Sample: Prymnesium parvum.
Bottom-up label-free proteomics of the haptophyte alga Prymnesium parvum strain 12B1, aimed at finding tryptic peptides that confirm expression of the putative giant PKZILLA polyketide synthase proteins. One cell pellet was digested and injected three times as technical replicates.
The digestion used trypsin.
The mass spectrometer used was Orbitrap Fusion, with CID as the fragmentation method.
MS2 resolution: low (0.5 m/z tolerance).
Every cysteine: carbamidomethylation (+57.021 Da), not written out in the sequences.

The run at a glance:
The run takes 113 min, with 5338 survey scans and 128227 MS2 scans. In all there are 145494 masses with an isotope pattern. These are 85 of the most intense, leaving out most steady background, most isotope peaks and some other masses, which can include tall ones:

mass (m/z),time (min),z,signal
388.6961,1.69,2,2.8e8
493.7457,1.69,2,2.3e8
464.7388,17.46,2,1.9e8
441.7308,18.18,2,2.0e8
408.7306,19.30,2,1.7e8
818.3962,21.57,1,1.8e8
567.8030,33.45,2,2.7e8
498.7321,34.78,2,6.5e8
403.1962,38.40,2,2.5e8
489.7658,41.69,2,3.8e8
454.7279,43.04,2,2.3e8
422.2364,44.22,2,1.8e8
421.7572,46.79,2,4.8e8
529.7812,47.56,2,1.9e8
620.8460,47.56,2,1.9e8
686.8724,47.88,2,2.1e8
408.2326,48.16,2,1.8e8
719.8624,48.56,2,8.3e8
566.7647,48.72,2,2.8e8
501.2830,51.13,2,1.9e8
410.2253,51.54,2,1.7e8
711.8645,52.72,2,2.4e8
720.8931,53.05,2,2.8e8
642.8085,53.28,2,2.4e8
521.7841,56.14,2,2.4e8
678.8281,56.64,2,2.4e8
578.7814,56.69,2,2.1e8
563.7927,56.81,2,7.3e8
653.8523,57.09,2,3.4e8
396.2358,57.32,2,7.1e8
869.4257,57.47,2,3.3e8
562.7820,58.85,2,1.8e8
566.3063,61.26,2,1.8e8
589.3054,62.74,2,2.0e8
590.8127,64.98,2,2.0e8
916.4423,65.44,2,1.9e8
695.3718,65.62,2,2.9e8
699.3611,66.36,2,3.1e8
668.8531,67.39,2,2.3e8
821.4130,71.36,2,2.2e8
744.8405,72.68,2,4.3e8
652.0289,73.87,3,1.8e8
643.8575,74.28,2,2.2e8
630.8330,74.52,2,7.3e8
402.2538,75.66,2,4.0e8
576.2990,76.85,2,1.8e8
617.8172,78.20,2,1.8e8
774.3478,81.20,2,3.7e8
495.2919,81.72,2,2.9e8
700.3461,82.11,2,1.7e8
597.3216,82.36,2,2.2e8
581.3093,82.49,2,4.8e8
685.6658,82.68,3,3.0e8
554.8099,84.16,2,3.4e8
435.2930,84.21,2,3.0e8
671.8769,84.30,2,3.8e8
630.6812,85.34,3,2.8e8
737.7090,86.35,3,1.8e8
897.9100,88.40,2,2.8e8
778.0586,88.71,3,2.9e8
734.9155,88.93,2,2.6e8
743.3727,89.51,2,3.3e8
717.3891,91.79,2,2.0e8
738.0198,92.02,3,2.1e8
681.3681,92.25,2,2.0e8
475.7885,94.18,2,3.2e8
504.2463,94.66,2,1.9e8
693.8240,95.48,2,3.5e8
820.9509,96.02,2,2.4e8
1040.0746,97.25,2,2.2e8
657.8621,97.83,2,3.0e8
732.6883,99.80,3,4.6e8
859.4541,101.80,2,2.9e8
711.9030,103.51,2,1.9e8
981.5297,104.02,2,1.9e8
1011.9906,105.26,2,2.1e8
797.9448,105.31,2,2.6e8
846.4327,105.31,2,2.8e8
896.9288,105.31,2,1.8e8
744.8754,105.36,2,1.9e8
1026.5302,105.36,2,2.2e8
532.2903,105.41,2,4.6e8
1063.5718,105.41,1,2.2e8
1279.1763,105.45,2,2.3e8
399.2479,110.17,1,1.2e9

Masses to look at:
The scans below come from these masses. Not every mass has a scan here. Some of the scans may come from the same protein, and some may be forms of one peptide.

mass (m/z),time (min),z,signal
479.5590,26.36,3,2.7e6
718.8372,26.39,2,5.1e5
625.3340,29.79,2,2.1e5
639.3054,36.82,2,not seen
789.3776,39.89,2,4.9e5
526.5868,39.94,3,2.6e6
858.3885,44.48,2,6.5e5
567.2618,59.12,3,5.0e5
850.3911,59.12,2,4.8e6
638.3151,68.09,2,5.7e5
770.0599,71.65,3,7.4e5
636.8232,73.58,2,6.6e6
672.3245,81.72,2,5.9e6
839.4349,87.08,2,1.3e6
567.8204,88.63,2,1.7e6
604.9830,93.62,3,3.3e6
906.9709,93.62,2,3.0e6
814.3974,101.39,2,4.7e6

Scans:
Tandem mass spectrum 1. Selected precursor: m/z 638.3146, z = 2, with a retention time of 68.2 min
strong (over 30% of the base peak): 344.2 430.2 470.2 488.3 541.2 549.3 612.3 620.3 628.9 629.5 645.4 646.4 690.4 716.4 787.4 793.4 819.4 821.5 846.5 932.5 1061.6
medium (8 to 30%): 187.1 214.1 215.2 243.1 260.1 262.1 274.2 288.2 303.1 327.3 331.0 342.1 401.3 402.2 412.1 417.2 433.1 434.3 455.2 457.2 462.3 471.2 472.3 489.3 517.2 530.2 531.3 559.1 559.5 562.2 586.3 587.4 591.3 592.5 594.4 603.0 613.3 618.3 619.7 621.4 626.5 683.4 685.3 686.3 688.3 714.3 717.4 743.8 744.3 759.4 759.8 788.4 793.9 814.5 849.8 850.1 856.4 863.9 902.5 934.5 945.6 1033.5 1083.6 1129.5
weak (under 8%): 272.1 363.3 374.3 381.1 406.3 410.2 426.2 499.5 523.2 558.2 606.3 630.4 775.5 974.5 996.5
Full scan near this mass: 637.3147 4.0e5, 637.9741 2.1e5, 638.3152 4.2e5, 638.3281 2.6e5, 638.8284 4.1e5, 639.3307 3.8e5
What each peak is:
ion	m/z
precursor-H2O++	629.5
y7+	819.4
y9+	1061.6
y6+	690.4
b3+	344.2
y8+	932.5
y4+	462.3
b5+	586.3
b4+	457.2
b2+	215.2
y9++	531.3
b7+	814.5
y5+	591.3
b6+	685.3
b5+ 13C	587.4
a2+	187.1
y2+	262.1
b10+	1129.5
a5+	558.2
b9-H2O+	996.5
y7++	410.2
Candidates:
#1 DVEIEVETVDK	0.99
Protein: Uncharacterized protein (AB1Y20_012749, A0AB34IIR4)

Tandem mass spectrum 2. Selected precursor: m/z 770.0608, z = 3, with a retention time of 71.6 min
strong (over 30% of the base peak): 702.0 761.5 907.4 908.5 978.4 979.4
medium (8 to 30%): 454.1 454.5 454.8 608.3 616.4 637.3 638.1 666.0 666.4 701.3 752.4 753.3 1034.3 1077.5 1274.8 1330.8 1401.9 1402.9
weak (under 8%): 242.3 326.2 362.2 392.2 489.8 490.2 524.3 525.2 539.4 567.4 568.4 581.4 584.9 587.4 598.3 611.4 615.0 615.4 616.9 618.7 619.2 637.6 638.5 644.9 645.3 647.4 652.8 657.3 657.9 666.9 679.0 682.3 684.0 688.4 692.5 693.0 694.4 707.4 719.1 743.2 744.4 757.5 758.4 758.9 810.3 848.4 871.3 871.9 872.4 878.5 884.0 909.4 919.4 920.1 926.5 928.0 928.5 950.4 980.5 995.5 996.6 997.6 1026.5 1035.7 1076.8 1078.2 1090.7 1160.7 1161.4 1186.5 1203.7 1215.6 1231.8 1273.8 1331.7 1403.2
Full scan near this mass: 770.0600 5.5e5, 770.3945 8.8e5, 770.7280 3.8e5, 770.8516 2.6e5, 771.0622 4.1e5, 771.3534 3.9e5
What each peak is:
ion	m/z
y7+	907.4
y7+ 13C	908.5
y8+	978.4
b14++	701.3
y19++	1034.3
y7++	454.1
b12++	616.4
b13++	666.0
b14+	1401.9
y9+	1077.5
b13+	1330.8
b5+	567.4
y5+	682.3
b6-NH3+	647.4
b12+	1231.8
y6+	810.3
b2+	242.3
b8+	878.5
b11+	1160.7
y4+	611.4
b13+ 13C	1331.7
Candidates:
#1 LKPLDPTLGPQAVAPQAM(ox)ECR	0.99
Protein: Uncharacterized protein (AB1Y20_012749, A0AB34IIR4)

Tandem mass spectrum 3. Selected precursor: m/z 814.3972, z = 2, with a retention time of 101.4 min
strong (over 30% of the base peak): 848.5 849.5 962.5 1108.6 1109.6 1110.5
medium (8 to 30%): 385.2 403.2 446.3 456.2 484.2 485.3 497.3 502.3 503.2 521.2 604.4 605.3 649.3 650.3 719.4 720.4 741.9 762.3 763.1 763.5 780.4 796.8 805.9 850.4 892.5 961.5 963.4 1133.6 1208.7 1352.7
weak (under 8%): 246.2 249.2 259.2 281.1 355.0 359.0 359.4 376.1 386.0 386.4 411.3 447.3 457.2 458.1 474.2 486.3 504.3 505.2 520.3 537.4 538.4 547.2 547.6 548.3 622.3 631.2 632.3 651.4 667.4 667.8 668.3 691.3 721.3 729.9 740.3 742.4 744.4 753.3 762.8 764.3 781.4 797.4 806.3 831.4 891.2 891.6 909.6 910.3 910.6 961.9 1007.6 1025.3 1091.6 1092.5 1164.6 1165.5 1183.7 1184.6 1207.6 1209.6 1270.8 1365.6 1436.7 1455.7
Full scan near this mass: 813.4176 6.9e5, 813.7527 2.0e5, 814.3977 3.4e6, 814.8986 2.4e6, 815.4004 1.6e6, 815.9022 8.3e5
What each peak is:
ion	m/z
y10+	1108.6
y8+	848.5
b5-H2O+	502.3
y9+	961.5
y6+	604.4
y7+	719.4
b6-NH3+	650.3
b6-H2O+	649.3
y4+	446.3
y6+ 13C	605.3
b4-H2O+	403.2
b7+	780.4
y2+	246.2
b5+	520.3
b2-H2O+	259.2
b8+	909.6
y4+ 13C	447.3
y10-NH3+	1091.6
y11+	1207.6
y5+	547.2
y3+	359.4
y8-NH3+	831.4
b6+	667.4
b11-H2O+	1164.6
b6-NH3+ 13C	651.4
a2+	249.2
Candidates:
#1 EFGSVFLEDGTSLAR	0.99
Protein: Uncharacterized protein (AB1Y20_012749, A0AB34IIR4)

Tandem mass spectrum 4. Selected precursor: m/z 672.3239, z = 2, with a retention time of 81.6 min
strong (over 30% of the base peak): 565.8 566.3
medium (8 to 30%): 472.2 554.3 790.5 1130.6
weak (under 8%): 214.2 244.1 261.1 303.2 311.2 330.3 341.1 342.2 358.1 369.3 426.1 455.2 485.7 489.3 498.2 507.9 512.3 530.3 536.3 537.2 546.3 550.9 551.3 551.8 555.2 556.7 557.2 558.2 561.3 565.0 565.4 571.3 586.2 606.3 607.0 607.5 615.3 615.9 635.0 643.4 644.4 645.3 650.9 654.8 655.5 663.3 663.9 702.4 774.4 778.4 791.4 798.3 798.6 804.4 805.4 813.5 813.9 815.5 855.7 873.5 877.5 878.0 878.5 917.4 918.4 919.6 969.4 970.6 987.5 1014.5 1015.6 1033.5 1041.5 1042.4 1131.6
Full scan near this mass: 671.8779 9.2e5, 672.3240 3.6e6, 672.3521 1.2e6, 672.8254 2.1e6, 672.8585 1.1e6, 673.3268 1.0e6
What each peak is:
ion	m/z
y10++	565.8
y7+	790.5
b6+	554.3
y10+	1130.6
y4-NH3+	472.2
y7+ 13C	791.4
y3+	303.2
y10+ 13C	1131.6
y8+	918.4
b10+	1041.5
y5+	546.3
b6+ 13C	555.2
b6-NH3+	537.2
y8+ 13C	919.6
b10+ 13C	1042.4
Candidates:
#1 GGVPDQPFGWGAR	0.99
Protein: Uncharacterized protein (AB1Y20_012749, A0AB34IIR4)

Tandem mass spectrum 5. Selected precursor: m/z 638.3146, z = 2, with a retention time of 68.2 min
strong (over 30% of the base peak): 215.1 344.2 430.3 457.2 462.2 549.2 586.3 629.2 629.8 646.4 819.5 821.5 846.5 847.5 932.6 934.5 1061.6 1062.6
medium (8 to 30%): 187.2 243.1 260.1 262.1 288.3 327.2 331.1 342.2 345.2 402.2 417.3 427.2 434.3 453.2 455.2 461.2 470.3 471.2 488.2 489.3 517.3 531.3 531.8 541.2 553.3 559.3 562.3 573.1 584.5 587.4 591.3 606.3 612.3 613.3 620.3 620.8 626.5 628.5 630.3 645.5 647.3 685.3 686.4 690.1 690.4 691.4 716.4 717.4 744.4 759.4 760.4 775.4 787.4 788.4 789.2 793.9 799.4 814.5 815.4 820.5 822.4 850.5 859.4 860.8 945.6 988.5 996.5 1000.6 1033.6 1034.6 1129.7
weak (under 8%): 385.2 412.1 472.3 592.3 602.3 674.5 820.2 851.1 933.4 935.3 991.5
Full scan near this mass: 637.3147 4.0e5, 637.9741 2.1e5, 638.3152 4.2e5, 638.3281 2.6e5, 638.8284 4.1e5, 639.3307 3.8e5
Same precursor as scan 1 and at about the same time. The peaks in common include scan 1's y2+, y4+, y5+, y6+, y7+, y8+, y9+ and y9++.
What each peak is:
ion	m/z
precursor-H2O++	629.2
y7+	819.5
y9+	1061.6
b3+	344.2
y8+	932.6
y9+ 13C	1062.6
b5+	586.3
b4+	457.2
y4+	462.2
b2+	215.1
y6+	690.4
a2+	187.2
y5+	591.3
y9++	531.3
b6+	685.3
b7+	814.5
b9-H2O+	996.5
b5+ 13C	587.4
y2+	262.1
b6+ 13C	686.4
b10+	1129.7
b7+ 13C	815.4
y5+ 13C	592.3
y8+ 13C	933.4
Candidates:
#1 DVEIEVETVDK	0.99
Protein: Uncharacterized protein (AB1Y20_012749, A0AB34IIR4)

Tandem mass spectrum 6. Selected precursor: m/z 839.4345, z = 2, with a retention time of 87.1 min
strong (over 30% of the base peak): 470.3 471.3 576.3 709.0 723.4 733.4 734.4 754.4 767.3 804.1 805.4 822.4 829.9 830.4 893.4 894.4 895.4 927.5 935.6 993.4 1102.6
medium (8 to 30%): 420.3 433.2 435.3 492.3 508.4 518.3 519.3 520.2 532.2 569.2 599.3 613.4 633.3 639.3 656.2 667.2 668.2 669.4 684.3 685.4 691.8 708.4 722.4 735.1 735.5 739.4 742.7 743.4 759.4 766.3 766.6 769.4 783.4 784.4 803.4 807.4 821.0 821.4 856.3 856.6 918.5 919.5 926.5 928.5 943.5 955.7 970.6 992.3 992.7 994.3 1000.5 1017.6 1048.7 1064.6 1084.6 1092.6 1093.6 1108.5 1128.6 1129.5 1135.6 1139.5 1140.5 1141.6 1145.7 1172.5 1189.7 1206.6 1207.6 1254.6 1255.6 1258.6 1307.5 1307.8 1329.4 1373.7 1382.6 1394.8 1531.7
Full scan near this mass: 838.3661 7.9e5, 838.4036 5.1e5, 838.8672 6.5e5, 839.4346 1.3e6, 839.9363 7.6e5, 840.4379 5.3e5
What each peak is:
ion	m/z
y8+	822.4
y16++	804.1
precursor-H2O++	830.4
y7+	723.4
y9+	935.6
y15++	754.4
y6+	576.3
b11+	1102.6
y9-NH3+	918.5
b13+	1258.6
b10+	955.7
b8+	743.4
y14+	1394.8
y11+	1135.6
b9+	856.6
y4+	420.3
b16+	1531.7
y9-NH3+ 13C	919.5
b14+	1373.7
y5+	519.3
b11-H2O+	1084.6
y10+	1048.7
Candidates:
#1 AVLSGDSLIVM(ox)GVDASK	0.99
Protein: Uncharacterized protein (AB1Y20_012749, A0AB34IIR4)

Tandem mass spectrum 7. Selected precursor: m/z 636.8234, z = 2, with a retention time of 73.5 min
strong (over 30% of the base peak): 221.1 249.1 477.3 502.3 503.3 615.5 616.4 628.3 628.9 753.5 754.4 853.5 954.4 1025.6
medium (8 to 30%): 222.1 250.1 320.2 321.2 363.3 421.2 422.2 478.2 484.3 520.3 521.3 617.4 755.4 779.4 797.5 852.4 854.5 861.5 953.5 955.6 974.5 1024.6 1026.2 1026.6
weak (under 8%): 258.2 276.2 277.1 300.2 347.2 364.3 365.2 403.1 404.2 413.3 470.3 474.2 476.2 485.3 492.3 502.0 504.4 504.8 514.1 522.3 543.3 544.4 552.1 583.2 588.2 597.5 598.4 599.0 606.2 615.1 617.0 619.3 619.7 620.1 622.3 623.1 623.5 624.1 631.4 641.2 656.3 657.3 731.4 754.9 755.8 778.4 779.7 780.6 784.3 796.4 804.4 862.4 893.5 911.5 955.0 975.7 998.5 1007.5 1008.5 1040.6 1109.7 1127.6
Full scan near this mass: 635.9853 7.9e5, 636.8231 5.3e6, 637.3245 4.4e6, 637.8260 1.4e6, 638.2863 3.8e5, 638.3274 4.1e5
What each peak is:
ion	m/z
precursor-H2O++	628.3
y6+	753.5
b5-H2O+	502.3
a2+	221.1
b6-H2O+	615.5
b2+	249.1
y4+	477.3
b5+	520.3
y9+	1024.6
b3+	320.2
y3+	363.3
y8+	953.5
b4+	421.2
y7+	852.4
y3+ 13C	364.3
b7-H2O+	778.4
b7+	796.4
y2+	276.2
y2-H2O+	258.2
y9-NH3+	1007.5
b8-NH3+	893.5
y5-H2O+	622.3
y9-NH3+ 13C	1008.5
Candidates:
#1 TFATVLYNSEK	0.99
Protein: Uncharacterized protein (AB1Y20_012749, A0AB34IIR4)

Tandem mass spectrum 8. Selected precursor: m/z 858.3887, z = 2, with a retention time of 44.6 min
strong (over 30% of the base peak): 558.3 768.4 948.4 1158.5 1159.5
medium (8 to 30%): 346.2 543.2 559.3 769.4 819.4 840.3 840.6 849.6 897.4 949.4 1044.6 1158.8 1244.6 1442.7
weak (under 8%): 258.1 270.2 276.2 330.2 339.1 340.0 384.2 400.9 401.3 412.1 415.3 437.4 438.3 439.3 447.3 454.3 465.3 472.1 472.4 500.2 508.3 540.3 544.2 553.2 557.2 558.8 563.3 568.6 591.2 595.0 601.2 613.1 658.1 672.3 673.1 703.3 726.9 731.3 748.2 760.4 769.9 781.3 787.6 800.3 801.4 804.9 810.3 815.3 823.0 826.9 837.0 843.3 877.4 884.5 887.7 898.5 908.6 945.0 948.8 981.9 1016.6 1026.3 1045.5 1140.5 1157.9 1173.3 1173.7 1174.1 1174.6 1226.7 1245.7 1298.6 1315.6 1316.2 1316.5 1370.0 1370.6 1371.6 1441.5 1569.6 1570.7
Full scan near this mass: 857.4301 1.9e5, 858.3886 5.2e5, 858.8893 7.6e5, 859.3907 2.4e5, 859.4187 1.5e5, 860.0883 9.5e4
What each peak is:
ion	m/z
y5+	558.3
b11+	1158.5
y7+	768.4
b9+	948.4
y8+	897.4
y9+	1044.6
b8+	819.4
y7+ 13C	769.4
precursor-H2O++	849.6
y3+	346.2
b6+	543.2
y11+	1244.6
y5-H2O+	540.3
b7+	672.3
y8+ 13C	898.5
b13+	1370.6
b15+	1569.6
y12+	1315.6
b15+ 13C	1570.7
b11-H2O+	1140.5
b8-H2O+	801.4
b13+ 13C	1371.6
b4+	401.3
y11-H2O+	1226.7
y11+ 13C	1245.7
b7+ 13C	673.1
b6+ 13C	544.2
y12-NH3+	1298.6
Candidates:
#1 AAEEAAEM(ox)EPLPDAQK	0.99
Protein: Uncharacterized protein (AB1Y20_012749, A0AB34IIR4)

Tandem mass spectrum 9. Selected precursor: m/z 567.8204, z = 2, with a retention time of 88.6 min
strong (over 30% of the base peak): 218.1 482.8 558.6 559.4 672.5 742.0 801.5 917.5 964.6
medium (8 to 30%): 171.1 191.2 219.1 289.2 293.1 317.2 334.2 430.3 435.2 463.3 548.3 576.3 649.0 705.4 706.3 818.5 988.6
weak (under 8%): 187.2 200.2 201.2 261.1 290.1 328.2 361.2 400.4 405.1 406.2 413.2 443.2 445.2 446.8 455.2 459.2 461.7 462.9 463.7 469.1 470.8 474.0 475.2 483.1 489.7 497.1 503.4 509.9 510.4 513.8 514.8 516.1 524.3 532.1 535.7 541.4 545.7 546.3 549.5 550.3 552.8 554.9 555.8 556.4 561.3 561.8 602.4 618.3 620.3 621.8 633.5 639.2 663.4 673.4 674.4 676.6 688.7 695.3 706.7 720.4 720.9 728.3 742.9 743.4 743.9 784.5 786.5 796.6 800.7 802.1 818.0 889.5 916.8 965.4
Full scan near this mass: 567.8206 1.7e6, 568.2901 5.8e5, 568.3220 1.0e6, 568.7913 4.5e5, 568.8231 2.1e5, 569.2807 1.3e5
What each peak is:
ion	m/z
y8++	482.8
y8+	964.6
b8+	917.5
y7+	801.5
y6+	672.5
y5+	559.4
precursor-H2O++	558.6
y2+	218.1
y4+	430.3
y3+	317.2
b6+	705.4
b7+	818.5
b4+	463.3
b9+	988.6
b3+	334.2
b5+	576.3
a4+	435.2
b6+ 13C	706.3
b2+	171.1
y7-NH3+	784.5
y6+ 13C	673.4
b4-H2O+	445.2
y5-H2O+	541.4
y8+ 13C	965.4
Candidates:
#1 GLYELELVAK	0.99
Protein: Uncharacterized protein (AB1Y20_012749, A0AB34IIR4)

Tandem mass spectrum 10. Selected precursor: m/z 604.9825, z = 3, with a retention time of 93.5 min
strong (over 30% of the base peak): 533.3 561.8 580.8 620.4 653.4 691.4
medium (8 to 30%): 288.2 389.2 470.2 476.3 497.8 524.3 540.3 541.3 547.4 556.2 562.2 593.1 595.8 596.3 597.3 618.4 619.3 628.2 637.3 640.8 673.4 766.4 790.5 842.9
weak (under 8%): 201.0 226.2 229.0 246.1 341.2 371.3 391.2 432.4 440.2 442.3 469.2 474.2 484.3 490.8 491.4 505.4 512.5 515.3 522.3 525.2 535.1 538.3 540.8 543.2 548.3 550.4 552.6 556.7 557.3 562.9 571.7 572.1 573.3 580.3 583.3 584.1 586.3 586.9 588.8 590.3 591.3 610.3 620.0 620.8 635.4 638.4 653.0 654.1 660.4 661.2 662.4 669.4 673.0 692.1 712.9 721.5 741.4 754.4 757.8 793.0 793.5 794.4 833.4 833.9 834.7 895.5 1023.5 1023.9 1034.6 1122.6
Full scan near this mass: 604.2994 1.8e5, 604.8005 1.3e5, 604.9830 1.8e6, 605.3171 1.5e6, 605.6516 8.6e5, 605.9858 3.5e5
What each peak is:
ion	m/z
b7+	653.4
y11++	580.8
y5+	533.3
y7+	691.4
y6+	620.4
b11++	561.8
y4+	476.3
b6+	540.3
y12++	637.3
b13++	640.8
b12++	597.3
y10++	524.3
y3+	389.2
y16++	842.9
y8+	790.5
b8+	766.4
y2+	288.2
b9+	895.5
b11+	1122.6
y3-H2O+	371.3
b10+	1023.5
b7-H2O+	635.4
b5+	469.2
y13++	673.0
b3+	226.2
Candidates:
#1 GAPQDAIIEQVASGSTLR	0.99
Protein: Uncharacterized protein (AB1Y20_012749, A0AB34IIR4)

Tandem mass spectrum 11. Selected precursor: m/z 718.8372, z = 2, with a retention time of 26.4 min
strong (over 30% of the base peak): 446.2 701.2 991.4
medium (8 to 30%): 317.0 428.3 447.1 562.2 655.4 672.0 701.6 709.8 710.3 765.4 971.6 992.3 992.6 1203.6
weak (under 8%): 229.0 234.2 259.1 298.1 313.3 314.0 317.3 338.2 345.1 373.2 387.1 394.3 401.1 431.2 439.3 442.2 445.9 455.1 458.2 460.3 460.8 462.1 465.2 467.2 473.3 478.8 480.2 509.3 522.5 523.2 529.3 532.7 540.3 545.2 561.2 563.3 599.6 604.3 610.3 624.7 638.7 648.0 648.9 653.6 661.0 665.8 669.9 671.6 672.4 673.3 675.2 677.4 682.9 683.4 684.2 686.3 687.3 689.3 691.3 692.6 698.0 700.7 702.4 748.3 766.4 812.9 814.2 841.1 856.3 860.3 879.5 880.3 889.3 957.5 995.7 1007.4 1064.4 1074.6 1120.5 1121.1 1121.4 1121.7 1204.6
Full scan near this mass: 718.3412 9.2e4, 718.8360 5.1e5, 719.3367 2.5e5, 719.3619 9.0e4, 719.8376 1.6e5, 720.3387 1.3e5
What each peak is:
ion	m/z
y9+	991.4
b4+	446.2
y9+ 13C	992.3
b6-NH3+	655.4
b4-H2O+	428.3
precursor-H2O++	709.8
b11+	1203.6
b4+ 13C	447.1
y7+	765.4
b3+	317.0
y2+	234.2
y10+	1120.5
y7+ 13C	766.4
b11+ 13C	1204.6
Candidates:
#1 MGKEPEPYAAESK	0.98
Protein: Uncharacterized protein (AB1Y20_012749, A0AB34IIR4)

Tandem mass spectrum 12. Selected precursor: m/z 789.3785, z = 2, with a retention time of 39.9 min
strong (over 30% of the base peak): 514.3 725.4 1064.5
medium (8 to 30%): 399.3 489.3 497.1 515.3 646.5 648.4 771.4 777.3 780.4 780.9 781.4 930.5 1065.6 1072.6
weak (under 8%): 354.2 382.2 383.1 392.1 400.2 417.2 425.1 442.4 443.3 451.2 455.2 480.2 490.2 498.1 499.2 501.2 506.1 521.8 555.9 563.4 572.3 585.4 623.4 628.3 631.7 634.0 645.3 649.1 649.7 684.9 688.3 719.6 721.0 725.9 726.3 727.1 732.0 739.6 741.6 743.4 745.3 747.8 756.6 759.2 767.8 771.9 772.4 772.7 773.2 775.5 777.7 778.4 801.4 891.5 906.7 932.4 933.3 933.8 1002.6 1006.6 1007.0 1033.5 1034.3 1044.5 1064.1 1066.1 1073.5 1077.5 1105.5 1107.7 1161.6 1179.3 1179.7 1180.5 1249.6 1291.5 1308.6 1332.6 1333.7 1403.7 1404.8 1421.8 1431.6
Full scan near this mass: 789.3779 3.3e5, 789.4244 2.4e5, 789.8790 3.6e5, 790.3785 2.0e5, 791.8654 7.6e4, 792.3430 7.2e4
What each peak is:
ion	m/z
y10+	1064.5
b4+	514.3
y10+ 13C	1065.6
y6+	648.4
precursor-H2O++	780.4
b4+ 13C	515.3
b10+	1072.6
b8+	930.5
y7+	777.3
y4-NH3+	489.3
b3+	399.3
b10+ 13C	1073.5
y11+	1179.7
b7+	801.4
y13+	1421.8
b12+	1332.6
b3-NH3+	382.2
y11-H2O+	1161.6
y4-NH3+ 13C	490.2
b12+ 13C	1333.7
a10+	1044.5
y11+ 13C	1180.5
b3+ 13C	400.2
Candidates:
#1 RLEDGTEEAAPYAR	0.99
Protein: Uncharacterized protein (AB1Y20_012749, A0AB34IIR4)

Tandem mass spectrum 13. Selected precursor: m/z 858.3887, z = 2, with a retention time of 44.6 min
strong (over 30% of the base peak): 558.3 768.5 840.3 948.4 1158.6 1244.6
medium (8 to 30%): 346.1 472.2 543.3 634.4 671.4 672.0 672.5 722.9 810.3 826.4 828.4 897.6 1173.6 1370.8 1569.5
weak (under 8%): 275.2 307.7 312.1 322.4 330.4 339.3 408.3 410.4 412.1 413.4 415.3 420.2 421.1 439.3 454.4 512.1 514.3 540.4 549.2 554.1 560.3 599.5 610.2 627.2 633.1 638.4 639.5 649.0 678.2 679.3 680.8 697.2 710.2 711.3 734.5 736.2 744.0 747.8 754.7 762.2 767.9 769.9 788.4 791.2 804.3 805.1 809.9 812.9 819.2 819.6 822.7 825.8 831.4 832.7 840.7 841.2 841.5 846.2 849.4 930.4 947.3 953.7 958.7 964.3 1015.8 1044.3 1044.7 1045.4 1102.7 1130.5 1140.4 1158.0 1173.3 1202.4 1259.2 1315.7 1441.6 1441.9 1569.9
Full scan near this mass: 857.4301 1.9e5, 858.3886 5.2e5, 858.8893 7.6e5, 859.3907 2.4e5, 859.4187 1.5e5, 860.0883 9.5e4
Same precursor as scan 8 and at about the same time. Shared peaks include scan 8's b15+, y3+, y5+, y7+, y8+, y9+, y11+ and y12+.
What each peak is:
ion	m/z
b11+	1158.6
y5+	558.3
y7+	768.5
b9+	948.4
y11+	1244.6
y10+	1173.6
y8+	897.6
y3+	346.1
b5+	472.2
b7+	672.0
y6+	671.4
b13+	1370.8
b6+	543.3
b15+	1569.5
y13++	722.9
b9-H2O+	930.4
b8+	819.2
y9+	1044.7
b14+	1441.6
y5-H2O+	540.4
y2+	275.2
y12+	1315.7
Candidates:
#1 AAEEAAEM(ox)EPLPDAQK	0.99
Protein: Uncharacterized protein (AB1Y20_012749, A0AB34IIR4)

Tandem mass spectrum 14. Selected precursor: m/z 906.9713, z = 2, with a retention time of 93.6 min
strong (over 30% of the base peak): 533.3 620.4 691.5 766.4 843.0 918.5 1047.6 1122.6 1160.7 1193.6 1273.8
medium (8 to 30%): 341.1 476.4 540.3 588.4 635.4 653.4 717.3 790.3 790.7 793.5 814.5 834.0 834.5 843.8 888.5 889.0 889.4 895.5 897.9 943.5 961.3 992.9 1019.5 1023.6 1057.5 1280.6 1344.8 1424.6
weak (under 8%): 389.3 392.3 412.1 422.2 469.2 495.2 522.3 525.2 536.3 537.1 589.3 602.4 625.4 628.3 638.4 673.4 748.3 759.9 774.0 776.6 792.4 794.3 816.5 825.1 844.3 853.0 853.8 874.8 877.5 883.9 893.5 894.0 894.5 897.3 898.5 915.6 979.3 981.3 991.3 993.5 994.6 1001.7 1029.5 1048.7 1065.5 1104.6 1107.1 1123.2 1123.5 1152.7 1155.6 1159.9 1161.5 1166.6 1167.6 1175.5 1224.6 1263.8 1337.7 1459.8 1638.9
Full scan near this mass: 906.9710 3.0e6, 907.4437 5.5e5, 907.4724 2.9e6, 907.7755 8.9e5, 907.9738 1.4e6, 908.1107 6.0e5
The same neutral mass as scan 10, at another charge and at about the same time. Shared peaks include scan 10's b11+, y3+, y4+, y5+, y6+, y7+, y8+ and y16++.
What each peak is:
ion	m/z
y16++	843.0
y11+	1160.7
y6+	620.4
y7+	691.5
y10+	1047.6
b12+	1193.6
b11+	1122.6
y5+	533.3
y9+	918.5
b8+	766.4
y12+	1273.8
b7+	653.4
b13+	1280.6
precursor-H2O++	897.9
y13+	1344.8
y8+	790.3
b9+	895.5
b7-H2O+	635.4
y4+	476.4
b6+	540.3
b10+	1023.6
b15+	1424.6
y16-H2O++	834.0
y3+	389.3
y14+	1459.8
b17+	1638.9
b5+	469.2
y10-H2O+	1029.5
b9-H2O+	877.5
y6-H2O+	602.4
y10+ 13C	1048.7
b11-H2O+	1104.6
b6-H2O+	522.3
b14+	1337.7
a7+	625.4
Candidates:
#1 GAPQDAIIEQVASGSTLR	0.99
Protein: Uncharacterized protein (AB1Y20_012749, A0AB34IIR4)

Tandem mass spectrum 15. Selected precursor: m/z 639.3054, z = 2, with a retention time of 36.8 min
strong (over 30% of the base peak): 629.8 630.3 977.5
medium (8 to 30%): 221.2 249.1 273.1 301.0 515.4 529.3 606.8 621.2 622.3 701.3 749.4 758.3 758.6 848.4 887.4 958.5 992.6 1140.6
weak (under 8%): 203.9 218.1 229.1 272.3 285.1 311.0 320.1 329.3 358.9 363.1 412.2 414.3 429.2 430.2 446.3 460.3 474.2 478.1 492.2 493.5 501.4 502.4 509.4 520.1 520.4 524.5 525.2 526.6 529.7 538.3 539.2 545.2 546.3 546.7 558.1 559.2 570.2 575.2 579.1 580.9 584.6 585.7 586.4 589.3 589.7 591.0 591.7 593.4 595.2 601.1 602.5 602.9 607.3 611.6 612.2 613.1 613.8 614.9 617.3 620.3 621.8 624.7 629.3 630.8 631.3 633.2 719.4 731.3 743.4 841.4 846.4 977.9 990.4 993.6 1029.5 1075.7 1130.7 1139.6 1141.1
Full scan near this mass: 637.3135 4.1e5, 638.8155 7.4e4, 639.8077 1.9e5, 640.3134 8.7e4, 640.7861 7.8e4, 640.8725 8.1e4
What each peak is:
ion	m/z
y4+	529.3
b8+	749.4
y10++	515.4
y7+	758.3
y8+	887.4
y9+	958.5
b2+	249.1
a2+	221.2
y6+	701.3
y10+	1029.5
b8-H2O+	731.3
a5+	492.2
b3+	320.1
b9+	846.4
Candidates:
#1 TFAAEGATPQER	0.99
Protein: Uncharacterized protein (AB1Y20_012749, A0AB34IIR4)

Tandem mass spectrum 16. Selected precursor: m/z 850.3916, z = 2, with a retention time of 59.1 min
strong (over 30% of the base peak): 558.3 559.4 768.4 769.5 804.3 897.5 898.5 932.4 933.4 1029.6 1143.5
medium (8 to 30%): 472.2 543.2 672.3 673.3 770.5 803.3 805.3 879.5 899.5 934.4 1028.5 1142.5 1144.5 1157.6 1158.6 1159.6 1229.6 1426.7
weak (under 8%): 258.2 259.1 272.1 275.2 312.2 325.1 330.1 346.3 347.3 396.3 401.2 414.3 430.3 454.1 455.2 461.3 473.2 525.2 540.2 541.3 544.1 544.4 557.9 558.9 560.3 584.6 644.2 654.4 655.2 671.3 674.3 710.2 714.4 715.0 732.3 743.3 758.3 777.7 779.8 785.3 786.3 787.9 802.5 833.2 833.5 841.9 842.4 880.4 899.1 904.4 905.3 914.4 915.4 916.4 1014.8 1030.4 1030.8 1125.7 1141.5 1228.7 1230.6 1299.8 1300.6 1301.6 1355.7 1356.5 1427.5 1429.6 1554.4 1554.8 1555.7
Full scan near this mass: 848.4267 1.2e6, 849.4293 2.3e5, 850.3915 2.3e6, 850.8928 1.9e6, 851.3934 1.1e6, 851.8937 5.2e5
Relative to scan 8, this peptide measures about 15.99 Da lighter. Shared peaks include scan 8's b4+, b6+, b7+, y3+, y5+, y7+ and y8+. Shifted by that mass: that scan's b8+ to 803.3, b9+ to 932.4, b11+ to 1142.5, y9+ to 1028.5, y11+ to 1228.7.
What each peak is:
ion	m/z
y5+	558.3
y7+	768.4
b9+	932.4
b10+	1029.6
y8+	897.5
b11+	1142.5
b8+	803.3
b7+	672.3
y9+	1028.5
b6+	543.2
b5+	472.2
y8-H2O+	879.5
y10+	1157.6
b10+ 13C	1030.4
y3+	346.3
y11+	1228.7
y2+	275.2
b8-H2O+	785.3
b5-H2O+	454.1
b3+	272.1
y5-H2O+	540.2
y4+	461.3
b4+	401.2
b6+ 13C	544.1
y6+	671.3
b5+ 13C	473.2
a7+	644.2
a9+	904.4
b9-H2O+	914.4
b6-H2O+	525.2
Candidates:
#1 AAEEAAEMEPLPDAQK	0.99
Protein: Uncharacterized protein (AB1Y20_012749, A0AB34IIR4)

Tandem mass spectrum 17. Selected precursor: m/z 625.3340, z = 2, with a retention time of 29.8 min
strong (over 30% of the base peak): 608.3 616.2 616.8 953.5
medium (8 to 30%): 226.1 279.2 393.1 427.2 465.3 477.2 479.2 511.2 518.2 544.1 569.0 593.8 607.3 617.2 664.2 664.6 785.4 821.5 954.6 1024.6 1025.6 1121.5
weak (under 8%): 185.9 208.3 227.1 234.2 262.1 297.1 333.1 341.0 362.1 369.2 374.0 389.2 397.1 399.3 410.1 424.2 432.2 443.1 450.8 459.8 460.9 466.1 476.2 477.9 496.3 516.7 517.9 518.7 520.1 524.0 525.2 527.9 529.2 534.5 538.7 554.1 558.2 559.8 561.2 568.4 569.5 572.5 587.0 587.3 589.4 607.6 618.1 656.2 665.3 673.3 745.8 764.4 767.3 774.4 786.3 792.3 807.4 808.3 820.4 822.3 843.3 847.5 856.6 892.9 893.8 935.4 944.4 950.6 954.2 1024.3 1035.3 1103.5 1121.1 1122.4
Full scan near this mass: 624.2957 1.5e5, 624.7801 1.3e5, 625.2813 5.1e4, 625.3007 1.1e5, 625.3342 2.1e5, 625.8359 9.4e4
What each peak is:
ion	m/z
precursor-H2O++	616.8
y9+	953.5
b3-H2O+	279.2
y7+	785.4
y10+	1024.6
y11+	1121.5
y10+ 13C	1025.6
b2+	226.1
y9++	477.2
b5+	465.3
y7++	393.1
y7+ 13C	786.3
b9+	820.4
y2+	333.1
b3+	297.1
y11+ 13C	1122.4
Candidates:
#1 KPAPAPGSNPWK	0.99
Protein: Uncharacterized protein (AB1Y20_012749, A0AB34IIR4)

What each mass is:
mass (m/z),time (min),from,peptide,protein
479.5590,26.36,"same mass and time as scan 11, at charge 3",MGKEPEPYAAESK,Uncharacterized protein (A0AB34IIR4)
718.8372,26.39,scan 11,MGKEPEPYAAESK,Uncharacterized protein (A0AB34IIR4)
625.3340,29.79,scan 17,KPAPAPGSNPWK,Uncharacterized protein (A0AB34IIR4)
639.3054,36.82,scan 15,TFAAEGATPQER,Uncharacterized protein (A0AB34IIR4)
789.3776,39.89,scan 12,RLEDGTEEAAPYAR,Uncharacterized protein (A0AB34IIR4)
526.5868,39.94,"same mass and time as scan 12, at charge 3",RLEDGTEEAAPYAR,Uncharacterized protein (A0AB34IIR4)
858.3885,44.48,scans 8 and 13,AAEEAAEM(ox)EPLPDAQK,Uncharacterized protein (A0AB34IIR4)
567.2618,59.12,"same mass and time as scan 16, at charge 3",AAEEAAEMEPLPDAQK,Uncharacterized protein (A0AB34IIR4)
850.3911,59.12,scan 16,AAEEAAEMEPLPDAQK,Uncharacterized protein (A0AB34IIR4)
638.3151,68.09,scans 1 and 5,DVEIEVETVDK,Uncharacterized protein (A0AB34IIR4)
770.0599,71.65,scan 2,LKPLDPTLGPQAVAPQAM(ox)ECR,Uncharacterized protein (A0AB34IIR4)
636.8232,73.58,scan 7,TFATVLYNSEK,Uncharacterized protein (A0AB34IIR4)
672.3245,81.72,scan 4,GGVPDQPFGWGAR,Uncharacterized protein (A0AB34IIR4)
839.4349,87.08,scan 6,AVLSGDSLIVM(ox)GVDASK,Uncharacterized protein (A0AB34IIR4)
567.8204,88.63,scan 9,GLYELELVAK,Uncharacterized protein (A0AB34IIR4)
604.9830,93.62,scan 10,GAPQDAIIEQVASGSTLR,Uncharacterized protein (A0AB34IIR4)
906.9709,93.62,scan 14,GAPQDAIIEQVASGSTLR,Uncharacterized protein (A0AB34IIR4)
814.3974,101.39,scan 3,EFGSVFLEDGTSLAR,Uncharacterized protein (A0AB34IIR4)

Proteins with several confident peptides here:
- Scans 1, 2, 3, 4, 5, 6, 7, 8, 9, 10, 11, 12, 13, 14, 15, 16 and 17: 13 peptides of Uncharacterized protein (AB1Y20_012749, A0AB34IIR4). These scans cover residues 8-24, 46-58, 83-97, 167-184, 208-221, 351-363, 384-406, 550-560, 627-642, 737-757, 838-847 and 871-882 of its 883 residues.